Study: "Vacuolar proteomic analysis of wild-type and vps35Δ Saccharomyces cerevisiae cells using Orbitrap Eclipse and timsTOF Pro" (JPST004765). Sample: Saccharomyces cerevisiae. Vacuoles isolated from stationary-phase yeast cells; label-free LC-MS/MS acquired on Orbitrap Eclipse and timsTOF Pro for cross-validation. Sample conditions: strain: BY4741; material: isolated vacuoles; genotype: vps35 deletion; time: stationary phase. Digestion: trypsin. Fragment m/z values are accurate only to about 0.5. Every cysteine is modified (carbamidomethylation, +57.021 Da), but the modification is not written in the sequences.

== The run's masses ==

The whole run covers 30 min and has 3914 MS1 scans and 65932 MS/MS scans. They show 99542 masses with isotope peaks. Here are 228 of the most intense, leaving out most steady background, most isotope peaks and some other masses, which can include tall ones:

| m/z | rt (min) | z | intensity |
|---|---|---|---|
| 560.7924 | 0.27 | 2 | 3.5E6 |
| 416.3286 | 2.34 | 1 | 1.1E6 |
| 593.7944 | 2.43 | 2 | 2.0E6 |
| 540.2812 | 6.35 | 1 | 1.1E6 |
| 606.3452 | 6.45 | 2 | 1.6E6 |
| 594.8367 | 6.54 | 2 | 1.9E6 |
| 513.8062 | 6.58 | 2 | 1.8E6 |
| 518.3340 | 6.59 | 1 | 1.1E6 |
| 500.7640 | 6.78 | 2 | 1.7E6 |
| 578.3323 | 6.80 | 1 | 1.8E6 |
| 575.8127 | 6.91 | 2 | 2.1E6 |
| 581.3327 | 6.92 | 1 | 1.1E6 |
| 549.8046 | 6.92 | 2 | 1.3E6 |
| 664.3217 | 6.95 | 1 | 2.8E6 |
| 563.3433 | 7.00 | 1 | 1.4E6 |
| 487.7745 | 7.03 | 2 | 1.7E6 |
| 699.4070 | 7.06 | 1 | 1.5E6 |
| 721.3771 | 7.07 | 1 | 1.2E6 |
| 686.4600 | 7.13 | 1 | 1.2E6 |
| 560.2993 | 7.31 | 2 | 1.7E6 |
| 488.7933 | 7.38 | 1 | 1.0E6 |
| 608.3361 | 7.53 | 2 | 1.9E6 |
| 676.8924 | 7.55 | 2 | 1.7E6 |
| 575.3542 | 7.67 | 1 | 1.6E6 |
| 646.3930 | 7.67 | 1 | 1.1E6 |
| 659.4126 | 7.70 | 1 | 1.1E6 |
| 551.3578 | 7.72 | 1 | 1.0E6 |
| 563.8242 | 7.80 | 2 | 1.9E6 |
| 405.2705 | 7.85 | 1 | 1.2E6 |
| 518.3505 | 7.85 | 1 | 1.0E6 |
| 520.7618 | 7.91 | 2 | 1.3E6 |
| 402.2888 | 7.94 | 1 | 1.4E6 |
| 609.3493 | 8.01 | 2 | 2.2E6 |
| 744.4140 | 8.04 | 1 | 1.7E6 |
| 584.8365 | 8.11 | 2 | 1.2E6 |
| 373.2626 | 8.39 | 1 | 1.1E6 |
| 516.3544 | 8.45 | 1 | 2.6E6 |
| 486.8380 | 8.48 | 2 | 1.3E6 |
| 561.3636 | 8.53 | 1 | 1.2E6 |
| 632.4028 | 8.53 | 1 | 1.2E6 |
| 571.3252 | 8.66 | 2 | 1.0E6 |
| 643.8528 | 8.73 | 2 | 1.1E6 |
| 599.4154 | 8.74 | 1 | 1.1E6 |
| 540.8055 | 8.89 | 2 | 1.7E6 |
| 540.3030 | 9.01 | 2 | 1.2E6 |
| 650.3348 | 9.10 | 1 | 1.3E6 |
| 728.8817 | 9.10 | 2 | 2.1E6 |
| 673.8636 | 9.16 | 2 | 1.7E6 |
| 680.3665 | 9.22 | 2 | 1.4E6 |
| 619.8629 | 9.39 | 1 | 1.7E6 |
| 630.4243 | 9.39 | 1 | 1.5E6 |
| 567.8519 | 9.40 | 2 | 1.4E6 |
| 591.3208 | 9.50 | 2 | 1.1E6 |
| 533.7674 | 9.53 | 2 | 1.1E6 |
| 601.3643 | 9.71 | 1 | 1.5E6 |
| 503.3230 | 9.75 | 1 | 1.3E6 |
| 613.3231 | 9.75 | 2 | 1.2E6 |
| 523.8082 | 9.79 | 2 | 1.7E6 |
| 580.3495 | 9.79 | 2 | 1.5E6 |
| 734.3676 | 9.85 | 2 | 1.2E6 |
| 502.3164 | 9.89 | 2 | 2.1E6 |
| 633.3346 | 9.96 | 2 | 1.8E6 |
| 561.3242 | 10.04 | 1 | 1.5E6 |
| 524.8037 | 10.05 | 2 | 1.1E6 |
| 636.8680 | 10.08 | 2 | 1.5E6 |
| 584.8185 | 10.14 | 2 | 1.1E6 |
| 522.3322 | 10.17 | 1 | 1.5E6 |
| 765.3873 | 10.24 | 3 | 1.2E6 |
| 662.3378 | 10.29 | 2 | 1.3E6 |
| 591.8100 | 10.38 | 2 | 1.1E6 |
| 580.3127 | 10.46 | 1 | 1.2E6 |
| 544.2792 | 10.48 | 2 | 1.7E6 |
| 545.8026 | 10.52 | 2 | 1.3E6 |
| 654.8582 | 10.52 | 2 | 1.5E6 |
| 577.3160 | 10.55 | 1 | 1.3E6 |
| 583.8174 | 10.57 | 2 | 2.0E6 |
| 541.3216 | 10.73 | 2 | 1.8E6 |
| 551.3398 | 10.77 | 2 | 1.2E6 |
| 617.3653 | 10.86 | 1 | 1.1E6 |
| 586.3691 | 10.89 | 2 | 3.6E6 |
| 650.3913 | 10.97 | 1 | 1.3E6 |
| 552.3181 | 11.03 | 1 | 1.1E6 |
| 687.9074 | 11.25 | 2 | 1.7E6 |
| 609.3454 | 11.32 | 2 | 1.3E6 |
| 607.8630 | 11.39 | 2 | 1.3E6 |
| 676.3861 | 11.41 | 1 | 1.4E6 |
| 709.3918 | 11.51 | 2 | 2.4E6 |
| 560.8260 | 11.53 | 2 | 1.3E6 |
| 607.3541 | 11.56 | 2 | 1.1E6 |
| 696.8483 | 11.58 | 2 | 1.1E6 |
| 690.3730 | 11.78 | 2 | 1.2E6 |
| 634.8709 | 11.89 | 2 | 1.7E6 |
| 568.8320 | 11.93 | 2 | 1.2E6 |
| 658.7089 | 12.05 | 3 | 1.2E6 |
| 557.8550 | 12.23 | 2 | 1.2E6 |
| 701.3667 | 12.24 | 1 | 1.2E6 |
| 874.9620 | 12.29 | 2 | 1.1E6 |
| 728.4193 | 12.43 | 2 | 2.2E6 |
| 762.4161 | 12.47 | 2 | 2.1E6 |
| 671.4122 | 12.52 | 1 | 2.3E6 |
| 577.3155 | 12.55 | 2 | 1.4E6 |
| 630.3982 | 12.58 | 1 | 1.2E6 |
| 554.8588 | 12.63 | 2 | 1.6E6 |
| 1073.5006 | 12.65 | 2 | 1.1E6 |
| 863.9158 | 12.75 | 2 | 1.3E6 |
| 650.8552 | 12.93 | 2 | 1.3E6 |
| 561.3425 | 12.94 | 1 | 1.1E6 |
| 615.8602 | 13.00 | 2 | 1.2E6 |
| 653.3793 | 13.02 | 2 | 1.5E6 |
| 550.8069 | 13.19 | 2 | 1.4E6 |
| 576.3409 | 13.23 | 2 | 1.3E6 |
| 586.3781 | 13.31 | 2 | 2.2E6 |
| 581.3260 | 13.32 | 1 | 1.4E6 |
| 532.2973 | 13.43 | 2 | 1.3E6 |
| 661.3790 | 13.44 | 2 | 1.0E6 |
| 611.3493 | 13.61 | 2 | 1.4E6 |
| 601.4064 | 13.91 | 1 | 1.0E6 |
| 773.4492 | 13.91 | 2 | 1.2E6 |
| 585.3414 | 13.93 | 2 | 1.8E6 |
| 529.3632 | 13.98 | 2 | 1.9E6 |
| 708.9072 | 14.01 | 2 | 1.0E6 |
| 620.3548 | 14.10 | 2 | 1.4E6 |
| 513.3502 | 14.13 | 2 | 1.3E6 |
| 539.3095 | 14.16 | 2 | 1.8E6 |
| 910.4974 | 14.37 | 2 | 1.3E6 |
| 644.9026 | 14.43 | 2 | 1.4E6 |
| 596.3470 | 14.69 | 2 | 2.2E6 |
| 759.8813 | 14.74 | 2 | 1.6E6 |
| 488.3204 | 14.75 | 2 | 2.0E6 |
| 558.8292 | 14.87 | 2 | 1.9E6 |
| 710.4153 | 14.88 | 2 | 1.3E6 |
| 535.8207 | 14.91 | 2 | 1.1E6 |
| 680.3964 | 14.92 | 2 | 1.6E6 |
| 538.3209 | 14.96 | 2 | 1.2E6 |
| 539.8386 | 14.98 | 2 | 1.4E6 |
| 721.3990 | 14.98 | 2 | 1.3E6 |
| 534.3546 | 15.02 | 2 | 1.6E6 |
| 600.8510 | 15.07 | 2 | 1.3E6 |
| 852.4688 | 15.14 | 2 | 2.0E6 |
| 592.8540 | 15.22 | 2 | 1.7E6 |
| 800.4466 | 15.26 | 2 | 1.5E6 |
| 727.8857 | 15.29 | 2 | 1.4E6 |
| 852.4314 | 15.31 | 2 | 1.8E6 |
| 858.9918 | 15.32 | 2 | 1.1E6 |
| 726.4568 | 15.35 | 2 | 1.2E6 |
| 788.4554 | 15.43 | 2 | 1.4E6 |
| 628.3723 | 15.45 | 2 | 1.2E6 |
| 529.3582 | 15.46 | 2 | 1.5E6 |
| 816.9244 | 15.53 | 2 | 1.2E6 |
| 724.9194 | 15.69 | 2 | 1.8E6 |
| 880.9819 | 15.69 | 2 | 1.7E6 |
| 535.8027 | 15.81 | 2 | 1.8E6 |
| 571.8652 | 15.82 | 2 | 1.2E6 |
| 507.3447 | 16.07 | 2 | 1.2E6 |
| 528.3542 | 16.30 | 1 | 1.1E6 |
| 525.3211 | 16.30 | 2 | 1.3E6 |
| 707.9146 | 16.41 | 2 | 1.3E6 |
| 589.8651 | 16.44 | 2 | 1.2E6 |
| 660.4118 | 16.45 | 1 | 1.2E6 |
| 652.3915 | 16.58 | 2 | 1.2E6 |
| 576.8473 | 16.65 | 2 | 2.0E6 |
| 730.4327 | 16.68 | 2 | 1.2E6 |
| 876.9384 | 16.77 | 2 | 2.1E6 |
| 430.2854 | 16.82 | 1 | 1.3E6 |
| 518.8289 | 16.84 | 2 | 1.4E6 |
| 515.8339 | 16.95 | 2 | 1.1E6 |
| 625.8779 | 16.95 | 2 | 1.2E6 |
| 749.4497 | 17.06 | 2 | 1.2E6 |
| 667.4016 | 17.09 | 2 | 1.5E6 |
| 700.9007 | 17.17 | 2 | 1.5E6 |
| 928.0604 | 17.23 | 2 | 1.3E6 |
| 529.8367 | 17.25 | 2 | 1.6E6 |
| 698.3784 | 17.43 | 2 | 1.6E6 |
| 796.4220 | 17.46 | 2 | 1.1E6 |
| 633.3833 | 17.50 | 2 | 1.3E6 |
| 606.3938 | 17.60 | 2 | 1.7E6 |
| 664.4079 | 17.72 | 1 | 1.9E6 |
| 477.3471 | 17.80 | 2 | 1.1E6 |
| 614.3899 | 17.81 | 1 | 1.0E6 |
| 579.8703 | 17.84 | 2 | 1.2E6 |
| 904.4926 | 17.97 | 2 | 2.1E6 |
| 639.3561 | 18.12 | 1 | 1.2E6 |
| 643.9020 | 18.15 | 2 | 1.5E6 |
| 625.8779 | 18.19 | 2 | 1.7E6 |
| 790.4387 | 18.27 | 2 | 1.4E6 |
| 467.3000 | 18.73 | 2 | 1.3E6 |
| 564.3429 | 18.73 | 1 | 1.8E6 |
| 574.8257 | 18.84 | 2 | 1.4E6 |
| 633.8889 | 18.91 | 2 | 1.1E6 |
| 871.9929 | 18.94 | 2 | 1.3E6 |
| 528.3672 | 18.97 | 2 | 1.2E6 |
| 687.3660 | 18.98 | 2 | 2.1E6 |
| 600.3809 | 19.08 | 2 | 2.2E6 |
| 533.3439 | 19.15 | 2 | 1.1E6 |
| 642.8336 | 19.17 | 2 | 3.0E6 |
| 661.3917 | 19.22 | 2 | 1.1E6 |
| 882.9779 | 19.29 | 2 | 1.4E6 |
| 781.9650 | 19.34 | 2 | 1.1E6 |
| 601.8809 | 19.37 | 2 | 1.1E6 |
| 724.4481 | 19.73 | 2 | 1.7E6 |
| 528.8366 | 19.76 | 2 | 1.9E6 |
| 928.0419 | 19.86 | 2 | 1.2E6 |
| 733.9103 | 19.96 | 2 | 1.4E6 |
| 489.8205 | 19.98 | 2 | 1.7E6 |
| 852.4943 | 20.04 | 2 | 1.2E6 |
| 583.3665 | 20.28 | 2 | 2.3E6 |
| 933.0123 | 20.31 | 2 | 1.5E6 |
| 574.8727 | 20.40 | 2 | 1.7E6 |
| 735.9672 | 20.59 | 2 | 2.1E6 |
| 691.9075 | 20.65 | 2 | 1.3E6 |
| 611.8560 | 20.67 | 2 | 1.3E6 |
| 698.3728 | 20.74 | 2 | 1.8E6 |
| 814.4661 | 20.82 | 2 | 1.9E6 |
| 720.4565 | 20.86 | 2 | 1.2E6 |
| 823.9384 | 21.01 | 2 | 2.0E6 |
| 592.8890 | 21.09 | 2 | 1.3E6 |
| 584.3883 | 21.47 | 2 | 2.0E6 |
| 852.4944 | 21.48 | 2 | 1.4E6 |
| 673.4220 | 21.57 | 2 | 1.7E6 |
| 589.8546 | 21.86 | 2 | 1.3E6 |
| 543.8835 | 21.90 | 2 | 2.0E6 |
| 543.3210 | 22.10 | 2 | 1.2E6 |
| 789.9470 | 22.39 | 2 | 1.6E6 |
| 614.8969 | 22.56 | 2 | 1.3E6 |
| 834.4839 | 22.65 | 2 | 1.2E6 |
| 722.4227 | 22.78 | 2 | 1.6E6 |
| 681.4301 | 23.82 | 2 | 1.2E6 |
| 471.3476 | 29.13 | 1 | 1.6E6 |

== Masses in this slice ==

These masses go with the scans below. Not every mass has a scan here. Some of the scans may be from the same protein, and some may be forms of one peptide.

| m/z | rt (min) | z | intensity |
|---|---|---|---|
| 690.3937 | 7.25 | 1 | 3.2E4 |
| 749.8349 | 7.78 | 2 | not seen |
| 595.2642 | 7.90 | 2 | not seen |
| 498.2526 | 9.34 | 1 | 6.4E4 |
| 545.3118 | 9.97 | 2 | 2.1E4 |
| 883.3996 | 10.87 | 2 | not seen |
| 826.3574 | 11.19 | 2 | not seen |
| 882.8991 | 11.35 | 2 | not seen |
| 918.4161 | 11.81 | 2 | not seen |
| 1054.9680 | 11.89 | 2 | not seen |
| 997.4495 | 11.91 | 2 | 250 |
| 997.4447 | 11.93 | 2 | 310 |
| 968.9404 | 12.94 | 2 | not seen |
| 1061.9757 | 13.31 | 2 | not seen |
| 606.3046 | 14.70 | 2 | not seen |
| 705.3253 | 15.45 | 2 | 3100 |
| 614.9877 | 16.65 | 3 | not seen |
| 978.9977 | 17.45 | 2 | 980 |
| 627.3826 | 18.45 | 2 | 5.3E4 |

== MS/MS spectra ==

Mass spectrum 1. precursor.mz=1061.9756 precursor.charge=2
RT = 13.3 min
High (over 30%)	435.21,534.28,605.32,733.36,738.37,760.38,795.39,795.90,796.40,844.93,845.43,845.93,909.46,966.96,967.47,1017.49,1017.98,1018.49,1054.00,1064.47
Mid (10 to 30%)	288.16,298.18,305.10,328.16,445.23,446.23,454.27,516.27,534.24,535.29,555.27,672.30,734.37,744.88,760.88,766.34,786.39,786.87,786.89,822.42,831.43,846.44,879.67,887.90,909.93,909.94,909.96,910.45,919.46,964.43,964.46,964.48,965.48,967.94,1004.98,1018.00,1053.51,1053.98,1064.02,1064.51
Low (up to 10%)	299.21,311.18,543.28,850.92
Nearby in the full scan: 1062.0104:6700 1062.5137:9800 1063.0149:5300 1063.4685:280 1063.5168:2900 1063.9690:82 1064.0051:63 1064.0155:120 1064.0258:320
Suggested sequence: GETAIHEPEPEAEQAVEDTA
Confidence in the match: firm
Could also be: none
From: 30 kDa heat shock protein (HSP30, P25619)
Ion assignments: [(288.16, "b3"), (435.21, "y4"), (454.27, "b5-H2O"), (516.27, "y5-H2O"), (534.28, "y5"), (605.32, "y6"), (733.36, "y7"), (734.37, "y7+i"), (738.37, "b7"), (795.39, "b15^2"), (844.93, "b16^2"), (909.46, "b17^2 or y17-H2O^2"), (964.48, "b9"), (966.96, "b18^2"), (1017.49, "b19^2")]

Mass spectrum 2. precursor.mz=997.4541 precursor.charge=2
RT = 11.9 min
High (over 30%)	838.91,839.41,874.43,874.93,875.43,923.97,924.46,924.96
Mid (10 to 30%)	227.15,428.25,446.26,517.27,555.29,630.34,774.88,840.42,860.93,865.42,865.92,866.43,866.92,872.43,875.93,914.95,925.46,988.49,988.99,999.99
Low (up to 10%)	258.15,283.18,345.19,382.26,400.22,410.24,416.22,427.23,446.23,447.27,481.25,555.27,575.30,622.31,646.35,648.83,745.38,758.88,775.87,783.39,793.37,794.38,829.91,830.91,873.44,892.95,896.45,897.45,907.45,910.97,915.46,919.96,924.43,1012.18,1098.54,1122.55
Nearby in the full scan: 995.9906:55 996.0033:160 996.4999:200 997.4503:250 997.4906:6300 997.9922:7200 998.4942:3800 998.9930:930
Suggested sequence: ASGETAIHEPEPEAEQAVE
Confidence in the match: firm
Could also be: none
From: 30 kDa heat shock protein (HSP30, P25619)
Ion assignments: [(345.19, "b4"), (428.25, "b5-H2O or y4-H2O"), (446.26, "y4 or b5"), (517.27, "b6"), (575.30, "y5"), (630.34, "b7"), (646.35, "y6"), (774.88, "y14^2 or b15^2"), (838.91, "b16^2"), (872.43, "y8"), (873.44, "y8+i"), (874.43, "b17^2"), (896.45, "b9"), (923.97, "b18^2"), (988.49, "precursor-H2O^2"), (1098.54, "y10"), (1122.55, "b11")]

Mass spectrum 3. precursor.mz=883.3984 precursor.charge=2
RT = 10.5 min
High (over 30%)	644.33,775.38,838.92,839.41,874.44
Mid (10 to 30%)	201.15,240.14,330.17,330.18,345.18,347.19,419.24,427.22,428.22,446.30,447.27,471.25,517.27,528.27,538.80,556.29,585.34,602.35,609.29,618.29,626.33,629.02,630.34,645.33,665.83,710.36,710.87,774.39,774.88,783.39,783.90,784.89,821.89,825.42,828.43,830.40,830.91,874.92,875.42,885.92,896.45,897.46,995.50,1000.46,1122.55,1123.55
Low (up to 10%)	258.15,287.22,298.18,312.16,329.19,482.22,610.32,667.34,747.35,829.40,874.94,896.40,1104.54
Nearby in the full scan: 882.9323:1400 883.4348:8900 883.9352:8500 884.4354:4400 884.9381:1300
Against scan 2, the neutral mass is about 228.11 Da lighter. Shared peaks include scan 2's b4, b6, b7, b9 and b11. Moved by the same mass: scan 2's y5 to 347.19 (y3 here), y8 to 644.33 (y6 here).
Suggested sequence: ASGETAIHEPEPEAEQA
Confidence in the match: firm
Could also be: none
From: 30 kDa heat shock protein (HSP30, P25619)
Ion assignments: [(201.15, "y2-NH3"), (329.19, "y3-H2O"), (330.18, "y3-NH3"), (345.18, "b4"), (347.19, "y3"), (428.22, "b5-H2O"), (446.30, "b5"), (517.27, "b6"), (602.35, "a7"), (626.33, "y6-H2O"), (630.34, "b7"), (644.33, "y6"), (645.33, "y6+i"), (838.92, "b16^2 or y16-H2O^2"), (874.44, "precursor-H2O^2"), (896.45, "b9"), (897.46, "b9+i"), (1104.54, "b11-H2O"), (1122.55, "b11"), (1123.55, "b11+i")]

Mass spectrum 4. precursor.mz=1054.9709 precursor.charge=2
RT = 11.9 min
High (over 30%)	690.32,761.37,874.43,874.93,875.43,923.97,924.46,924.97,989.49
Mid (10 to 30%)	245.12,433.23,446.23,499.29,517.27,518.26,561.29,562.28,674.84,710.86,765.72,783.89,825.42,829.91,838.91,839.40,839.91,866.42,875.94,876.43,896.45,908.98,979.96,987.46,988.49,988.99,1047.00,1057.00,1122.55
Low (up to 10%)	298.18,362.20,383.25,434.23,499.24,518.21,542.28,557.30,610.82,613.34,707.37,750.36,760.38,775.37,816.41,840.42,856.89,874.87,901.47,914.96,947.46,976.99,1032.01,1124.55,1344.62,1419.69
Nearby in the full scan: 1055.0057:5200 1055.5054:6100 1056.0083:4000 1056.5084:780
Against scan 2, the neutral mass is about 115.03 Da heavier. Shared peaks include that scan's b6, b9, b11, b16^2, b17^2 and b18^2. Moved by the same mass: scan 2's y5 to 690.32 (y6 here), y6 to 761.37 (y7 here), y8 to 987.46 (y9 here).
Suggested sequence: ASGETAIHEPEPEAEQAVED
Confidence in the match: good
Could also be: none
From: 30 kDa heat shock protein (HSP30, P25619)
Ion assignments: [(245.12, "y2-H2O"), (362.20, "y3"), (433.23, "y4"), (434.23, "y4+i"), (446.23, "b5"), (499.29, "b6-H2O"), (517.27, "b6"), (518.21, "b6+i"), (561.29, "y5"), (562.28, "y5+i"), (613.34, "b7-NH3"), (674.84, "b13^2"), (690.32, "y6"), (750.36, "b8-NH3"), (761.37, "y7"), (838.91, "b16^2"), (874.43, "b17^2"), (896.45, "b9"), (923.97, "b18^2"), (947.46, "y17^2"), (987.46, "y9"), (1122.55, "b11"), (1419.69, "b14")]

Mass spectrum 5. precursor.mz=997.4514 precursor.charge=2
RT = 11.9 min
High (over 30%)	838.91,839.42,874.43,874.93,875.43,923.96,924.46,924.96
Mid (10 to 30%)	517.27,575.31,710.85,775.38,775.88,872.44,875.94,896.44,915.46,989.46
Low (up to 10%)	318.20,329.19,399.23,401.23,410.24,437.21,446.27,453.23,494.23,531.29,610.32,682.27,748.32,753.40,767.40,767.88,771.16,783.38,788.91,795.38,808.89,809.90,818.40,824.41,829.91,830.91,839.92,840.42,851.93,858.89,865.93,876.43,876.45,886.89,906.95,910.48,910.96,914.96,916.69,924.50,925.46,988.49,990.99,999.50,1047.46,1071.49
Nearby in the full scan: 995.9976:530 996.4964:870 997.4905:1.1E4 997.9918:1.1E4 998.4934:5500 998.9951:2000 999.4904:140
The same precursor as scan 2 and at about the same time. Shared peaks include scan 2's b6, b9, b16^2, b17^2, b18^2, y5 and y8.
Suggested sequence: ASGETAIHEPEPEAEQAVE
Confidence in the match: firm
Could also be: none
From: 30 kDa heat shock protein (HSP30, P25619)
Ion assignments: [(318.20, "y3"), (517.27, "b6"), (575.31, "y5"), (767.40, "b8"), (775.38, "y7"), (838.91, "b16^2"), (872.44, "y8"), (874.43, "b17^2"), (896.44, "b9"), (923.96, "b18^2"), (988.49, "precursor-H2O^2")]

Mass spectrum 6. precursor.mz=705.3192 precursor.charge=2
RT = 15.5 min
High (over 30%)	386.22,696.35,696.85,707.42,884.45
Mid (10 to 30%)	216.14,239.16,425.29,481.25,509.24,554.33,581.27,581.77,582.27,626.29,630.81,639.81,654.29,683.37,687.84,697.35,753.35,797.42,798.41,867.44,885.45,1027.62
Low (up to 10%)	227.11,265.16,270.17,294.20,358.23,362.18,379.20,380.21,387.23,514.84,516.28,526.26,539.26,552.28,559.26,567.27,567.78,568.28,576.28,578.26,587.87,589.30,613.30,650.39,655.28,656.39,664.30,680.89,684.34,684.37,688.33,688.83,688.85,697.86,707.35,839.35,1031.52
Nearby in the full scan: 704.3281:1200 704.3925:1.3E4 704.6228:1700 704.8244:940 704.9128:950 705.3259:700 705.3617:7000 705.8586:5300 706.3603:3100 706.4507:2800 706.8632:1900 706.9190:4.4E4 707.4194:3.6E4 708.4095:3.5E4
Suggested sequence: QSYFSNEEGHVL
Confidence in the match: firm
Could also be: none
From: Uncharacterized protein YMR295C (YMR295C, Q03559)
Ion assignments: [(216.14, "b2"), (362.18, "b3-NH3"), (379.20, "b3"), (425.29, "y4"), (509.24, "b4-NH3"), (516.28, "y9^2"), (526.26, "b4"), (554.33, "y5"), (613.30, "b5"), (639.81, "b11^2"), (683.37, "y6"), (684.34, "y6+i"), (696.35, "precursor-H2O^2"), (797.42, "y7"), (798.41, "y7+i"), (839.35, "b7-NH3"), (867.44, "y8-NH3"), (884.45, "y8"), (885.45, "y8+i"), (1031.52, "y9")]

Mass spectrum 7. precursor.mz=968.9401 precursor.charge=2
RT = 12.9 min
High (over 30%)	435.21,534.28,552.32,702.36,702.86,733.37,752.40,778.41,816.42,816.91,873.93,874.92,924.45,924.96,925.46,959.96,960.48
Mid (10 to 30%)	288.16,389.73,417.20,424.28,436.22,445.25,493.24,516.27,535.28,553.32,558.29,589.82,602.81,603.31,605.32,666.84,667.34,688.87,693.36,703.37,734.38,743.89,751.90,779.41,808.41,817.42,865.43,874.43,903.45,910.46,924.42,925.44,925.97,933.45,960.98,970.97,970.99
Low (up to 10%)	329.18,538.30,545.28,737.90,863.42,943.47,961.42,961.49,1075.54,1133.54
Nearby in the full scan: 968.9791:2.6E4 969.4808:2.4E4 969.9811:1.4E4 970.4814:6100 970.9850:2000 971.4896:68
Against scan 1, this peptide measures about 186.07 Da lighter. The peaks in common include scan 1's y4, y5, y6 and y7. Shifted by that mass, divided by the ion's charge: scan 1's b7 to 552.32 (b5 here), b9 to 778.41 (b7 here), b15^2 to 702.36 (b13^2 here), b19^2 to 924.45 (b17^2 here).
Suggested sequence: TAIHEPEPEAEQAVEDTA
Confidence in the match: firm
Could also be: none
From: 30 kDa heat shock protein (HSP30, P25619)
Ion assignments: [(288.16, "y3-H2O"), (417.20, "y4-H2O"), (435.21, "y4"), (436.22, "y4+i"), (516.27, "y5-H2O"), (534.28, "y5"), (535.28, "y5+i"), (552.32, "b5"), (553.32, "b5+i"), (605.32, "y6"), (702.36, "b13^2"), (733.37, "y7"), (734.38, "y7+i"), (778.41, "b7"), (779.41, "b7+i"), (816.42, "b15^2"), (873.93, "b16^2 or y16-H2O^2"), (924.45, "b17^2"), (933.45, "y9"), (959.96, "precursor-H2O^2"), (1075.54, "b10")]

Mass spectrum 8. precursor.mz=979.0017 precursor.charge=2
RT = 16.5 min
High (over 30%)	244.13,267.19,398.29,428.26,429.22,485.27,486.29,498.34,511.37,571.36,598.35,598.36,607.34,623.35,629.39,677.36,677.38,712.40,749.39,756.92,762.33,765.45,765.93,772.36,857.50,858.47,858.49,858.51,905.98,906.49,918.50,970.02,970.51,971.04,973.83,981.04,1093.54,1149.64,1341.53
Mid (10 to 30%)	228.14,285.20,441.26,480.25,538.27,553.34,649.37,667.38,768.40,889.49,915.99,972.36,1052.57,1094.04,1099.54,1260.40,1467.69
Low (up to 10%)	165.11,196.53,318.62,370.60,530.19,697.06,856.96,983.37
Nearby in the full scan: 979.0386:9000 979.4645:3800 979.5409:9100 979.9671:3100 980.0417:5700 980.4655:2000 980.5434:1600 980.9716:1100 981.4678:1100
Suggested sequence: NEALGLNPPHGLDMHITK
Confidence in the match: firm
Could also be: none
From: 30 kDa heat shock protein (HSP30, P25619)
Ion assignments: [(244.13, "b2"), (428.26, "b4"), (480.25, "y4-H2O"), (485.27, "b5"), (498.34, "y4"), (598.35, "b6"), (607.34, "b12^2"), (623.35, "y11^2"), (629.39, "y5"), (712.40, "b7"), (765.45, "y14^2"), (857.50, "y7"), (889.49, "b9-NH3"), (905.98, "b17^2"), (906.49, "b9"), (970.02, "precursor-H2O^2")]

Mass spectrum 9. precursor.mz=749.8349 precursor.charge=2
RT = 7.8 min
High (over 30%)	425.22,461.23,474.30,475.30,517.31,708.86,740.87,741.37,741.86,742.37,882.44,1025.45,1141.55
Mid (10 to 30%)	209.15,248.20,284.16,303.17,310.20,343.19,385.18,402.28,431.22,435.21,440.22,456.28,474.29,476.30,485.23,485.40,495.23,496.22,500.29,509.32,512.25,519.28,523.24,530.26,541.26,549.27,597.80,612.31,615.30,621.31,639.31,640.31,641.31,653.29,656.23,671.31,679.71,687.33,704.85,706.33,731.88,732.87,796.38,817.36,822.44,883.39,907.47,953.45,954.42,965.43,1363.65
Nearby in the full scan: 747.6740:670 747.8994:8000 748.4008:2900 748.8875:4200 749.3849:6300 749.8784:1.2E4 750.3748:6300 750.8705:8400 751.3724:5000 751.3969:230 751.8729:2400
Suggested sequence: HATDDVEDAAPETK
Confidence in the match: firm
Could also be: none
From: 30 kDa heat shock protein (HSP30, P25619)
Ion assignments: [(209.15, "b2"), (248.20, "y2"), (310.20, "b3"), (425.22, "b4"), (456.28, "y4-H2O"), (474.30, "y4"), (512.25, "a5"), (621.31, "b6-H2O"), (639.31, "b6"), (740.87, "precursor-H2O^2"), (1025.45, "b10")]

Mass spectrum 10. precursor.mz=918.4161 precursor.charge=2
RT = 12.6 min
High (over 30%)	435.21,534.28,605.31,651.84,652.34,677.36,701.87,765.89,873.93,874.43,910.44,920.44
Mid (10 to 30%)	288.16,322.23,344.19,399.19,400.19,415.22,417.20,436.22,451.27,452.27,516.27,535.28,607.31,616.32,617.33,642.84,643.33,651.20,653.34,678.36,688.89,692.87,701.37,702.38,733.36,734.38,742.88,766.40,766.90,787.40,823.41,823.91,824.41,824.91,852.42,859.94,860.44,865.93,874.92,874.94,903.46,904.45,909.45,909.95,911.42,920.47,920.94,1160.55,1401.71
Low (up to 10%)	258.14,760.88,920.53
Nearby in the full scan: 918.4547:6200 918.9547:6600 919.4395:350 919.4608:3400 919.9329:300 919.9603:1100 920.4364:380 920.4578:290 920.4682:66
Compared with scan 7, this peptide measures about 101.05 Da lighter. Shared peaks include scan 7's y4, y5, y6 and y7. Moved by the same mass, divided by the ion's charge: scan 7's b5 to 451.27 (b4 here), b7 to 677.36 (b6 here), b13^2 to 651.84 (b12^2 here), b15^2 to 765.89 (b14^2 here).
Suggested sequence: AIHEPEPEAEQAVEDTA
Confidence in the match: firm
Could also be: none
From: 30 kDa heat shock protein (HSP30, P25619)
Ion assignments: [(288.16, "y3-H2O"), (322.23, "b3"), (417.20, "y4-H2O"), (435.21, "y4"), (436.22, "y4+i"), (451.27, "b4"), (452.27, "b4+i"), (516.27, "y5-H2O"), (534.28, "y5"), (605.31, "y6"), (616.32, "b11^2"), (651.84, "b12^2"), (677.36, "b6"), (678.36, "b6+i"), (701.37, "b13^2"), (733.36, "y7"), (765.89, "b14^2"), (823.41, "b15^2"), (873.93, "b16^2 or y16-H2O^2"), (903.46, "b8"), (909.45, "precursor-H2O^2"), (1401.71, "b13")]

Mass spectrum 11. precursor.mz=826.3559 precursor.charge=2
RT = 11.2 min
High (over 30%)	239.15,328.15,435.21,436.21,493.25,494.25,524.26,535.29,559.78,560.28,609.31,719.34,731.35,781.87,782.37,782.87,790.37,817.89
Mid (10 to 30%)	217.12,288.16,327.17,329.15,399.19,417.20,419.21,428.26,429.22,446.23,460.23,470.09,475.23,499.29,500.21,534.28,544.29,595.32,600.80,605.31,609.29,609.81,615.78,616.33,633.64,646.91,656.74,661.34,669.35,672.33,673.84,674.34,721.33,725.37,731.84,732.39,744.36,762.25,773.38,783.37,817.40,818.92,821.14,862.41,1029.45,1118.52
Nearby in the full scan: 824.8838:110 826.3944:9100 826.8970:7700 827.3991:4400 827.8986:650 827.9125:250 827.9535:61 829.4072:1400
Compared with scan 10, the neutral mass is about 184.12 Da lighter. Shared peaks include that scan's y4, y5 and y6. Moved by the same mass, divided by the ion's charge: scan 10's b6 to 493.25 (b4 here), b8 to 719.34 (b6 here), b11^2 to 524.26 (b9^2 here), b12^2 to 559.78 (b10^2 here), b13^2 to 609.31 (b11^2 here).
Suggested sequence: HEPEPEAEQAVEDTA
Confidence in the match: firm
Could also be: none
From: 30 kDa heat shock protein (HSP30, P25619)
Ion assignments: [(239.15, "a2"), (288.16, "y3-H2O"), (417.20, "y4-H2O"), (435.21, "y4"), (475.23, "b4-H2O"), (493.25, "b4"), (524.26, "b9^2"), (534.28, "y5"), (559.78, "b10^2"), (605.31, "y6"), (609.31, "b11^2"), (719.34, "b6"), (731.35, "b13^2"), (781.87, "b14^2"), (790.37, "b7"), (817.40, "precursor-H2O^2"), (862.41, "y8"), (1029.45, "b9-H2O"), (1118.52, "b10")]

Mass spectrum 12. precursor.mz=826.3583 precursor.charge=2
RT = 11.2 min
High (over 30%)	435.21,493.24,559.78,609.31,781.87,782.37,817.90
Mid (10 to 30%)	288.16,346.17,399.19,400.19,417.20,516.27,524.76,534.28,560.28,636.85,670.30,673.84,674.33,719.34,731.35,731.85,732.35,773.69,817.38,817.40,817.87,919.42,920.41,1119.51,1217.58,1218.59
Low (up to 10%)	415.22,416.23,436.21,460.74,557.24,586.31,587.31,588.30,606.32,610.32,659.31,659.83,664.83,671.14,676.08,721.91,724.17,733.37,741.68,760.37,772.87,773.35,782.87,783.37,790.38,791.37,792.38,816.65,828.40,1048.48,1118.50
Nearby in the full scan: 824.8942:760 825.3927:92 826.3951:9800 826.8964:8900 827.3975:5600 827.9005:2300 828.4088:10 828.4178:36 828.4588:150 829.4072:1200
The same precursor as scan 11 and at about the same time. Shared peaks include that scan's b7, b10, b10^2, b11^2, b13^2, b14^2, y4 and y5.
Suggested sequence: HEPEPEAEQAVEDTA
Confidence in the match: firm
Could also be: none
From: 30 kDa heat shock protein (HSP30, P25619)
Ion assignments: [(288.16, "y3-H2O"), (346.17, "b3-H2O"), (417.20, "y4-H2O"), (435.21, "y4"), (436.21, "y4+i"), (493.24, "b4"), (516.27, "y5-H2O"), (534.28, "y5"), (559.78, "b10^2"), (588.30, "y6-NH3"), (609.31, "b11^2"), (673.84, "b12^2"), (719.34, "b6"), (731.35, "b13^2"), (733.37, "y7"), (781.87, "b14^2"), (790.38, "b7"), (817.40, "precursor-H2O^2"), (919.42, "b8"), (1118.50, "b10"), (1217.58, "b11"), (1218.59, "b11+i")]

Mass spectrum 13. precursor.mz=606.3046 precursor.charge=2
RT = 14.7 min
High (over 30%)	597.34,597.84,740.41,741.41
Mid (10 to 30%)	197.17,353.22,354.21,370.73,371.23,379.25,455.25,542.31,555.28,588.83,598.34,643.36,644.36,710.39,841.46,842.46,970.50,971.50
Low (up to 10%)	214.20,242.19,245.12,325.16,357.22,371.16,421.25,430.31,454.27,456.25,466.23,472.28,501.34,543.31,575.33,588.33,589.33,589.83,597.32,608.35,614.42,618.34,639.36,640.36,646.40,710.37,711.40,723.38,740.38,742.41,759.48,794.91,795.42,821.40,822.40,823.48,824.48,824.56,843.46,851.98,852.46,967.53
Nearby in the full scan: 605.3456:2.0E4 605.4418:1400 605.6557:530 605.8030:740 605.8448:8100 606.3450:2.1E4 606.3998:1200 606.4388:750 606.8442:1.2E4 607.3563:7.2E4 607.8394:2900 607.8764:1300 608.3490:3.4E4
Suggested sequence: QLETPTYGFR
Confidence in the match: firm
Could also be: none
From: Uncharacterized protein YMR295C (YMR295C, Q03559)
Ion assignments: [(214.20, "a2"), (242.19, "b2"), (353.22, "b3-H2O"), (354.21, "b3-NH3"), (370.73, "y6^2"), (371.23, "b3"), (379.25, "y3"), (421.25, "y7^2"), (454.27, "b4-H2O"), (455.25, "b4-NH3"), (456.25, "b4-NH3+i"), (472.28, "b4"), (542.31, "y4"), (543.31, "y4+i"), (597.34, "precursor-H2O^2"), (643.36, "y5"), (644.36, "y5+i"), (723.38, "y6-NH3"), (740.41, "y6"), (741.41, "y6+i"), (824.48, "y7-NH3"), (841.46, "y7"), (970.50, "y8")]

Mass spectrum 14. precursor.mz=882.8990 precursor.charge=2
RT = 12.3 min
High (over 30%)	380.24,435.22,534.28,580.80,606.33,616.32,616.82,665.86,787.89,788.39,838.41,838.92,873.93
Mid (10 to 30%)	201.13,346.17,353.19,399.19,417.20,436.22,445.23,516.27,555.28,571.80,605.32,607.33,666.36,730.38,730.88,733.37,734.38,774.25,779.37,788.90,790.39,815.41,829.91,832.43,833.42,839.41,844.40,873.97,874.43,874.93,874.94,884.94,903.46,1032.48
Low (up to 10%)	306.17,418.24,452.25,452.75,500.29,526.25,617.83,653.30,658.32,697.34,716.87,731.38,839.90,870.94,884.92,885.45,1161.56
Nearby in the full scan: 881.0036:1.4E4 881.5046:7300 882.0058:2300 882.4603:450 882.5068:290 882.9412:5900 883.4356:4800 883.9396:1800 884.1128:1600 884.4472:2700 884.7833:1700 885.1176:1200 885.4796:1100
Compared with scan 10, this peptide measures about 71.03 Da lighter. Shared peaks include that scan's y4, y5, y6 and y7. Moved by the same mass, divided by the ion's charge: scan 10's b4 to 380.24 (b3 here), b6 to 606.33 (b5 here), b8 to 832.43 (b7 here), b11^2 to 580.80 (b10^2 here), b12^2 to 616.32 (b11^2 here).
Suggested sequence: IHEPEPEAEQAVEDTA
Confidence in the match: firm
Could also be: none
From: 30 kDa heat shock protein (HSP30, P25619)
Ion assignments: [(306.17, "y3"), (380.24, "b3"), (417.20, "y4-H2O"), (435.22, "y4"), (436.22, "y4+i"), (452.25, "b8^2"), (516.27, "y5-H2O"), (534.28, "y5"), (580.80, "b10^2"), (605.32, "y6"), (606.33, "b5"), (607.33, "b5+i"), (616.32, "b11^2"), (665.86, "b12^2"), (730.38, "b13^2"), (733.37, "y7"), (734.38, "y7+i"), (787.89, "b14^2"), (832.43, "b7"), (838.41, "b15^2"), (844.40, "y8-H2O"), (873.93, "precursor-H2O^2"), (885.45, "b8-H2O"), (903.46, "b8"), (1032.48, "b9")]

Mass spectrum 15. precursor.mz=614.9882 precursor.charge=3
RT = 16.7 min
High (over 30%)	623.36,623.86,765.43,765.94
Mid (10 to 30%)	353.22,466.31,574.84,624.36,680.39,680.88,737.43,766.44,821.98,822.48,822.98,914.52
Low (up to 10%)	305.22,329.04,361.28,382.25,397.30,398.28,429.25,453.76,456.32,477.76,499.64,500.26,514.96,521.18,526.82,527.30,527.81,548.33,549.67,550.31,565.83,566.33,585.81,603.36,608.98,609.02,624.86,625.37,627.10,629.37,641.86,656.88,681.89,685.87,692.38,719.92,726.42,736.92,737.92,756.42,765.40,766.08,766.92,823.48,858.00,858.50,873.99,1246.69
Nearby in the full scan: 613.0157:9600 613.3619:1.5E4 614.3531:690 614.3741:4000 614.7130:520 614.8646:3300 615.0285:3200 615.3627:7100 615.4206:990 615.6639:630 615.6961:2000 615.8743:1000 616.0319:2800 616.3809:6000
Against scan 8, this peptide measures about 114.05 Da lighter. The peaks in common include scan 8's y5, y11^2 and y14^2. Moved by the same mass, divided by the ion's charge: that scan's b12^2 to 550.31 (b11^2 here).
Suggested sequence: EALGLNPPHGLDMHITK
Confidence in the match: firm
Could also be: none
From: 30 kDa heat shock protein (HSP30, P25619)
Ion assignments: [(353.22, "b4-H2O"), (361.28, "y3"), (466.31, "b5-H2O"), (548.33, "y15^3"), (550.31, "b11^2"), (565.83, "y10-H2O^2"), (574.84, "y10^2"), (623.36, "y11^2"), (629.37, "y5"), (680.39, "y12^2"), (726.42, "y6-H2O"), (736.92, "y13^2"), (765.43, "y14^2"), (821.98, "y15^2"), (914.52, "y8")]

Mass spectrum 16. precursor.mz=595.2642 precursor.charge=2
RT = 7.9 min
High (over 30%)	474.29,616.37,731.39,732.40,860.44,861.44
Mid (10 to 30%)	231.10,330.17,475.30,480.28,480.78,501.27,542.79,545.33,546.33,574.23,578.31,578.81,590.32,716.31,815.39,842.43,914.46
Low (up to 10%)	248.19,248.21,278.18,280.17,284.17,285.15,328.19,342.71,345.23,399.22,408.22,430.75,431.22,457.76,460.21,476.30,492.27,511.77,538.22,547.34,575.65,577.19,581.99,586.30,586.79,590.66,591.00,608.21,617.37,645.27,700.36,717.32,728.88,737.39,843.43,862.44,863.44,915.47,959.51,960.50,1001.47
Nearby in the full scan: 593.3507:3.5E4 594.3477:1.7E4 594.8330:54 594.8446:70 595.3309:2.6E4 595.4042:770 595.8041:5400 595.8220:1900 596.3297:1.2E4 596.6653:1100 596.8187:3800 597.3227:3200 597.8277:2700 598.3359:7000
Compared with scan 9, the neutral mass is about 309.14 Da lighter. Shared peaks include scan 9's y2 and y4. Moved by the same mass: scan 9's b6 to 330.17 (b3 here), b10 to 716.31 (b7 here).
Suggested sequence: DDVEDAAPETK
Confidence in the match: firm
Could also be: none
From: 30 kDa heat shock protein (HSP30, P25619)
Ion assignments: [(231.10, "b2"), (248.21, "y2"), (330.17, "b3"), (430.75, "y8^2"), (431.22, "a4"), (474.29, "y4"), (475.30, "y4+i"), (480.28, "y9^2"), (545.33, "y5"), (574.23, "b5"), (586.30, "precursor-H2O^2"), (616.37, "y6"), (617.37, "y6+i"), (645.27, "b6"), (716.31, "b7"), (717.32, "b7+i"), (731.39, "y7"), (732.40, "y7+i"), (842.43, "y8-H2O"), (860.44, "y8"), (861.44, "y8+i"), (914.46, "a9"), (959.51, "y9")]

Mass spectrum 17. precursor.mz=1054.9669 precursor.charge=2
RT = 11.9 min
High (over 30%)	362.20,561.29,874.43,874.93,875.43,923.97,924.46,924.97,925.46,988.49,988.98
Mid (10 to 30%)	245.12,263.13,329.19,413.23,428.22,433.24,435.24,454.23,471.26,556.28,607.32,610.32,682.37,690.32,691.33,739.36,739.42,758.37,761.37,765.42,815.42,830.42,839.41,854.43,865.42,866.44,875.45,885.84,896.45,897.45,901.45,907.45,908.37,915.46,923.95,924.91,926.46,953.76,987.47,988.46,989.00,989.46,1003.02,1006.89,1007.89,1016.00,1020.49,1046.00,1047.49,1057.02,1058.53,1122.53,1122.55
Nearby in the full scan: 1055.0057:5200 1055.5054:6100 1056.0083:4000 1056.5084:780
Same precursor as scan 4 and at about the same time. Recurring here: scan 4's b17^2, b18^2, y3, y4, y5, y6, y7 and y9.
Suggested sequence: ASGETAIHEPEPEAEQAVED
Confidence in the match: firm
Could also be: none
From: 30 kDa heat shock protein (HSP30, P25619)
Ion assignments: [(245.12, "y2-H2O"), (263.13, "y2"), (362.20, "y3"), (428.22, "b5-H2O"), (433.24, "y4"), (561.29, "y5"), (690.32, "y6"), (739.36, "a8"), (761.37, "y7"), (874.43, "b17^2"), (896.45, "b9"), (897.45, "b9+i"), (923.97, "b18^2"), (987.47, "y9"), (988.46, "y9+i"), (988.49, "b19^2"), (1046.00, "precursor-H2O^2"), (1122.55, "b11")]

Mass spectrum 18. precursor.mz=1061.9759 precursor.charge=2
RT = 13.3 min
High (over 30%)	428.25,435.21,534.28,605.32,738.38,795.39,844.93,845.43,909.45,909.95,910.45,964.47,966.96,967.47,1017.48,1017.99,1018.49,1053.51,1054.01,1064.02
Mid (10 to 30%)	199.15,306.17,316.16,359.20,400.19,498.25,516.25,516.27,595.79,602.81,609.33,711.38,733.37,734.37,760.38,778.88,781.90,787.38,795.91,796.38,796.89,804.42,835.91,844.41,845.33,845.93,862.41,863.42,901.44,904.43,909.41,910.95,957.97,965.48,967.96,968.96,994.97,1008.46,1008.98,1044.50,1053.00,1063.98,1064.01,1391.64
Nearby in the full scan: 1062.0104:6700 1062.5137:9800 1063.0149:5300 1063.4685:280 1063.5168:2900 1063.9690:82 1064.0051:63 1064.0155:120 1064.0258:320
Same precursor as scan 1 and at about the same time. Shared peaks include scan 1's b15^2, b16^2, b18^2, b19^2, y4, y5, y6 and y7.
Suggested sequence: GETAIHEPEPEAEQAVEDTA
Confidence in the match: firm
Could also be: none
From: 30 kDa heat shock protein (HSP30, P25619)
Ion assignments: [(306.17, "y3"), (359.20, "b4"), (435.21, "y4"), (516.27, "y5-H2O"), (534.28, "y5"), (595.79, "b11^2"), (605.32, "y6"), (609.33, "b6"), (733.37, "y7"), (738.38, "b7"), (795.39, "b15^2"), (844.41, "y8-H2O"), (844.93, "b16^2"), (862.41, "y8"), (909.41, "b17^2 or y17-H2O^2"), (964.47, "b9"), (965.48, "b9+i"), (966.96, "b18^2"), (1017.48, "b19^2"), (1044.50, "y10-H2O"), (1053.00, "precursor-H2O^2")]

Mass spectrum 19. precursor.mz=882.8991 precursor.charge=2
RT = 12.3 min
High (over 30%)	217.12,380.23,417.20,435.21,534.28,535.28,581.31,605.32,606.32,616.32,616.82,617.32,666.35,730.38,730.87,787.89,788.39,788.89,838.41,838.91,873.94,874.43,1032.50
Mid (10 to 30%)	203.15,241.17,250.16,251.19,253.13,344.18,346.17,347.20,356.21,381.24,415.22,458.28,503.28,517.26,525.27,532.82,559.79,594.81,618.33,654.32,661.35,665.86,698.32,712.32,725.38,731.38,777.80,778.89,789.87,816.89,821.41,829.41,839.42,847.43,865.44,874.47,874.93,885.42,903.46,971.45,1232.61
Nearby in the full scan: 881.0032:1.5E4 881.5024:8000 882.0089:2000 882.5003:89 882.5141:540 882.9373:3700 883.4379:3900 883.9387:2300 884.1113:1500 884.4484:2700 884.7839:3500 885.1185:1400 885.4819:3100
Same precursor as scan 14 and at about the same time. Shared peaks include that scan's b11^2, b12^2, b13^2, b14^2, b15^2, y4, y5 and y6.
Suggested sequence: IHEPEPEAEQAVEDTA
Confidence in the match: firm
Could also be: none
From: 30 kDa heat shock protein (HSP30, P25619)
Ion assignments: [(251.19, "b2"), (380.23, "b3"), (435.21, "y4"), (534.28, "y5"), (605.32, "y6"), (616.32, "b11^2"), (665.86, "b12^2"), (730.38, "b13^2"), (787.89, "b14^2"), (838.41, "b15^2"), (873.94, "precursor-H2O^2"), (885.42, "b8-H2O"), (903.46, "b8"), (1032.50, "b9")]

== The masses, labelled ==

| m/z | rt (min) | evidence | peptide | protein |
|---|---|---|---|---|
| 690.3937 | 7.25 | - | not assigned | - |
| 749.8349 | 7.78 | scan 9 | HATDDVEDAAPETK | HSP30 |
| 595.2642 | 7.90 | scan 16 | DDVEDAAPETK | HSP30 |
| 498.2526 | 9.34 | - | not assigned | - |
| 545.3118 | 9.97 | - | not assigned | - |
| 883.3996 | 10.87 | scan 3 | ASGETAIHEPEPEAEQA | HSP30 |
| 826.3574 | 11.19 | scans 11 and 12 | HEPEPEAEQAVEDTA | HSP30 |
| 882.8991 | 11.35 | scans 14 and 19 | IHEPEPEAEQAVEDTA | HSP30 |
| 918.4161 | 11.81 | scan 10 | AIHEPEPEAEQAVEDTA | HSP30 |
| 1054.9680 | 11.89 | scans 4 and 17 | ASGETAIHEPEPEAEQAVED | HSP30 |
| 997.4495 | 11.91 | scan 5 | ASGETAIHEPEPEAEQAVE | HSP30 |
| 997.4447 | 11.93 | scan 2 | ASGETAIHEPEPEAEQAVE | HSP30 |
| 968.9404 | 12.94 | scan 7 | TAIHEPEPEAEQAVEDTA | HSP30 |
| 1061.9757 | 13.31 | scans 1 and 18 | GETAIHEPEPEAEQAVEDTA | HSP30 |
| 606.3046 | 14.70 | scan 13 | QLETPTYGFR | YMR295C |
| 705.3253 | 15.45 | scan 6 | QSYFSNEEGHVL | YMR295C |
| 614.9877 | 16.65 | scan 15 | EALGLNPPHGLDMHITK | HSP30 |
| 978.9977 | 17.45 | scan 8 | NEALGLNPPHGLDMHITK | HSP30 |
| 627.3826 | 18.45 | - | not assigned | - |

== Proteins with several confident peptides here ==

- Scans 1, 2, 3, 4, 5, 7, 8, 9, 10, 11, 12, 14, 15, 16, 17, 18 and 19: 12 peptides of 30 kDa heat shock protein (HSP30, P25619). These scans cover residues 12-29, 289-302 and 311-332 of its 332 residues.
- Scans 6 and 13: 2 peptides of Uncharacterized protein YMR295C (YMR295C, Q03559). These scans cover residues 70-81 and 125-134 of its 197 residues.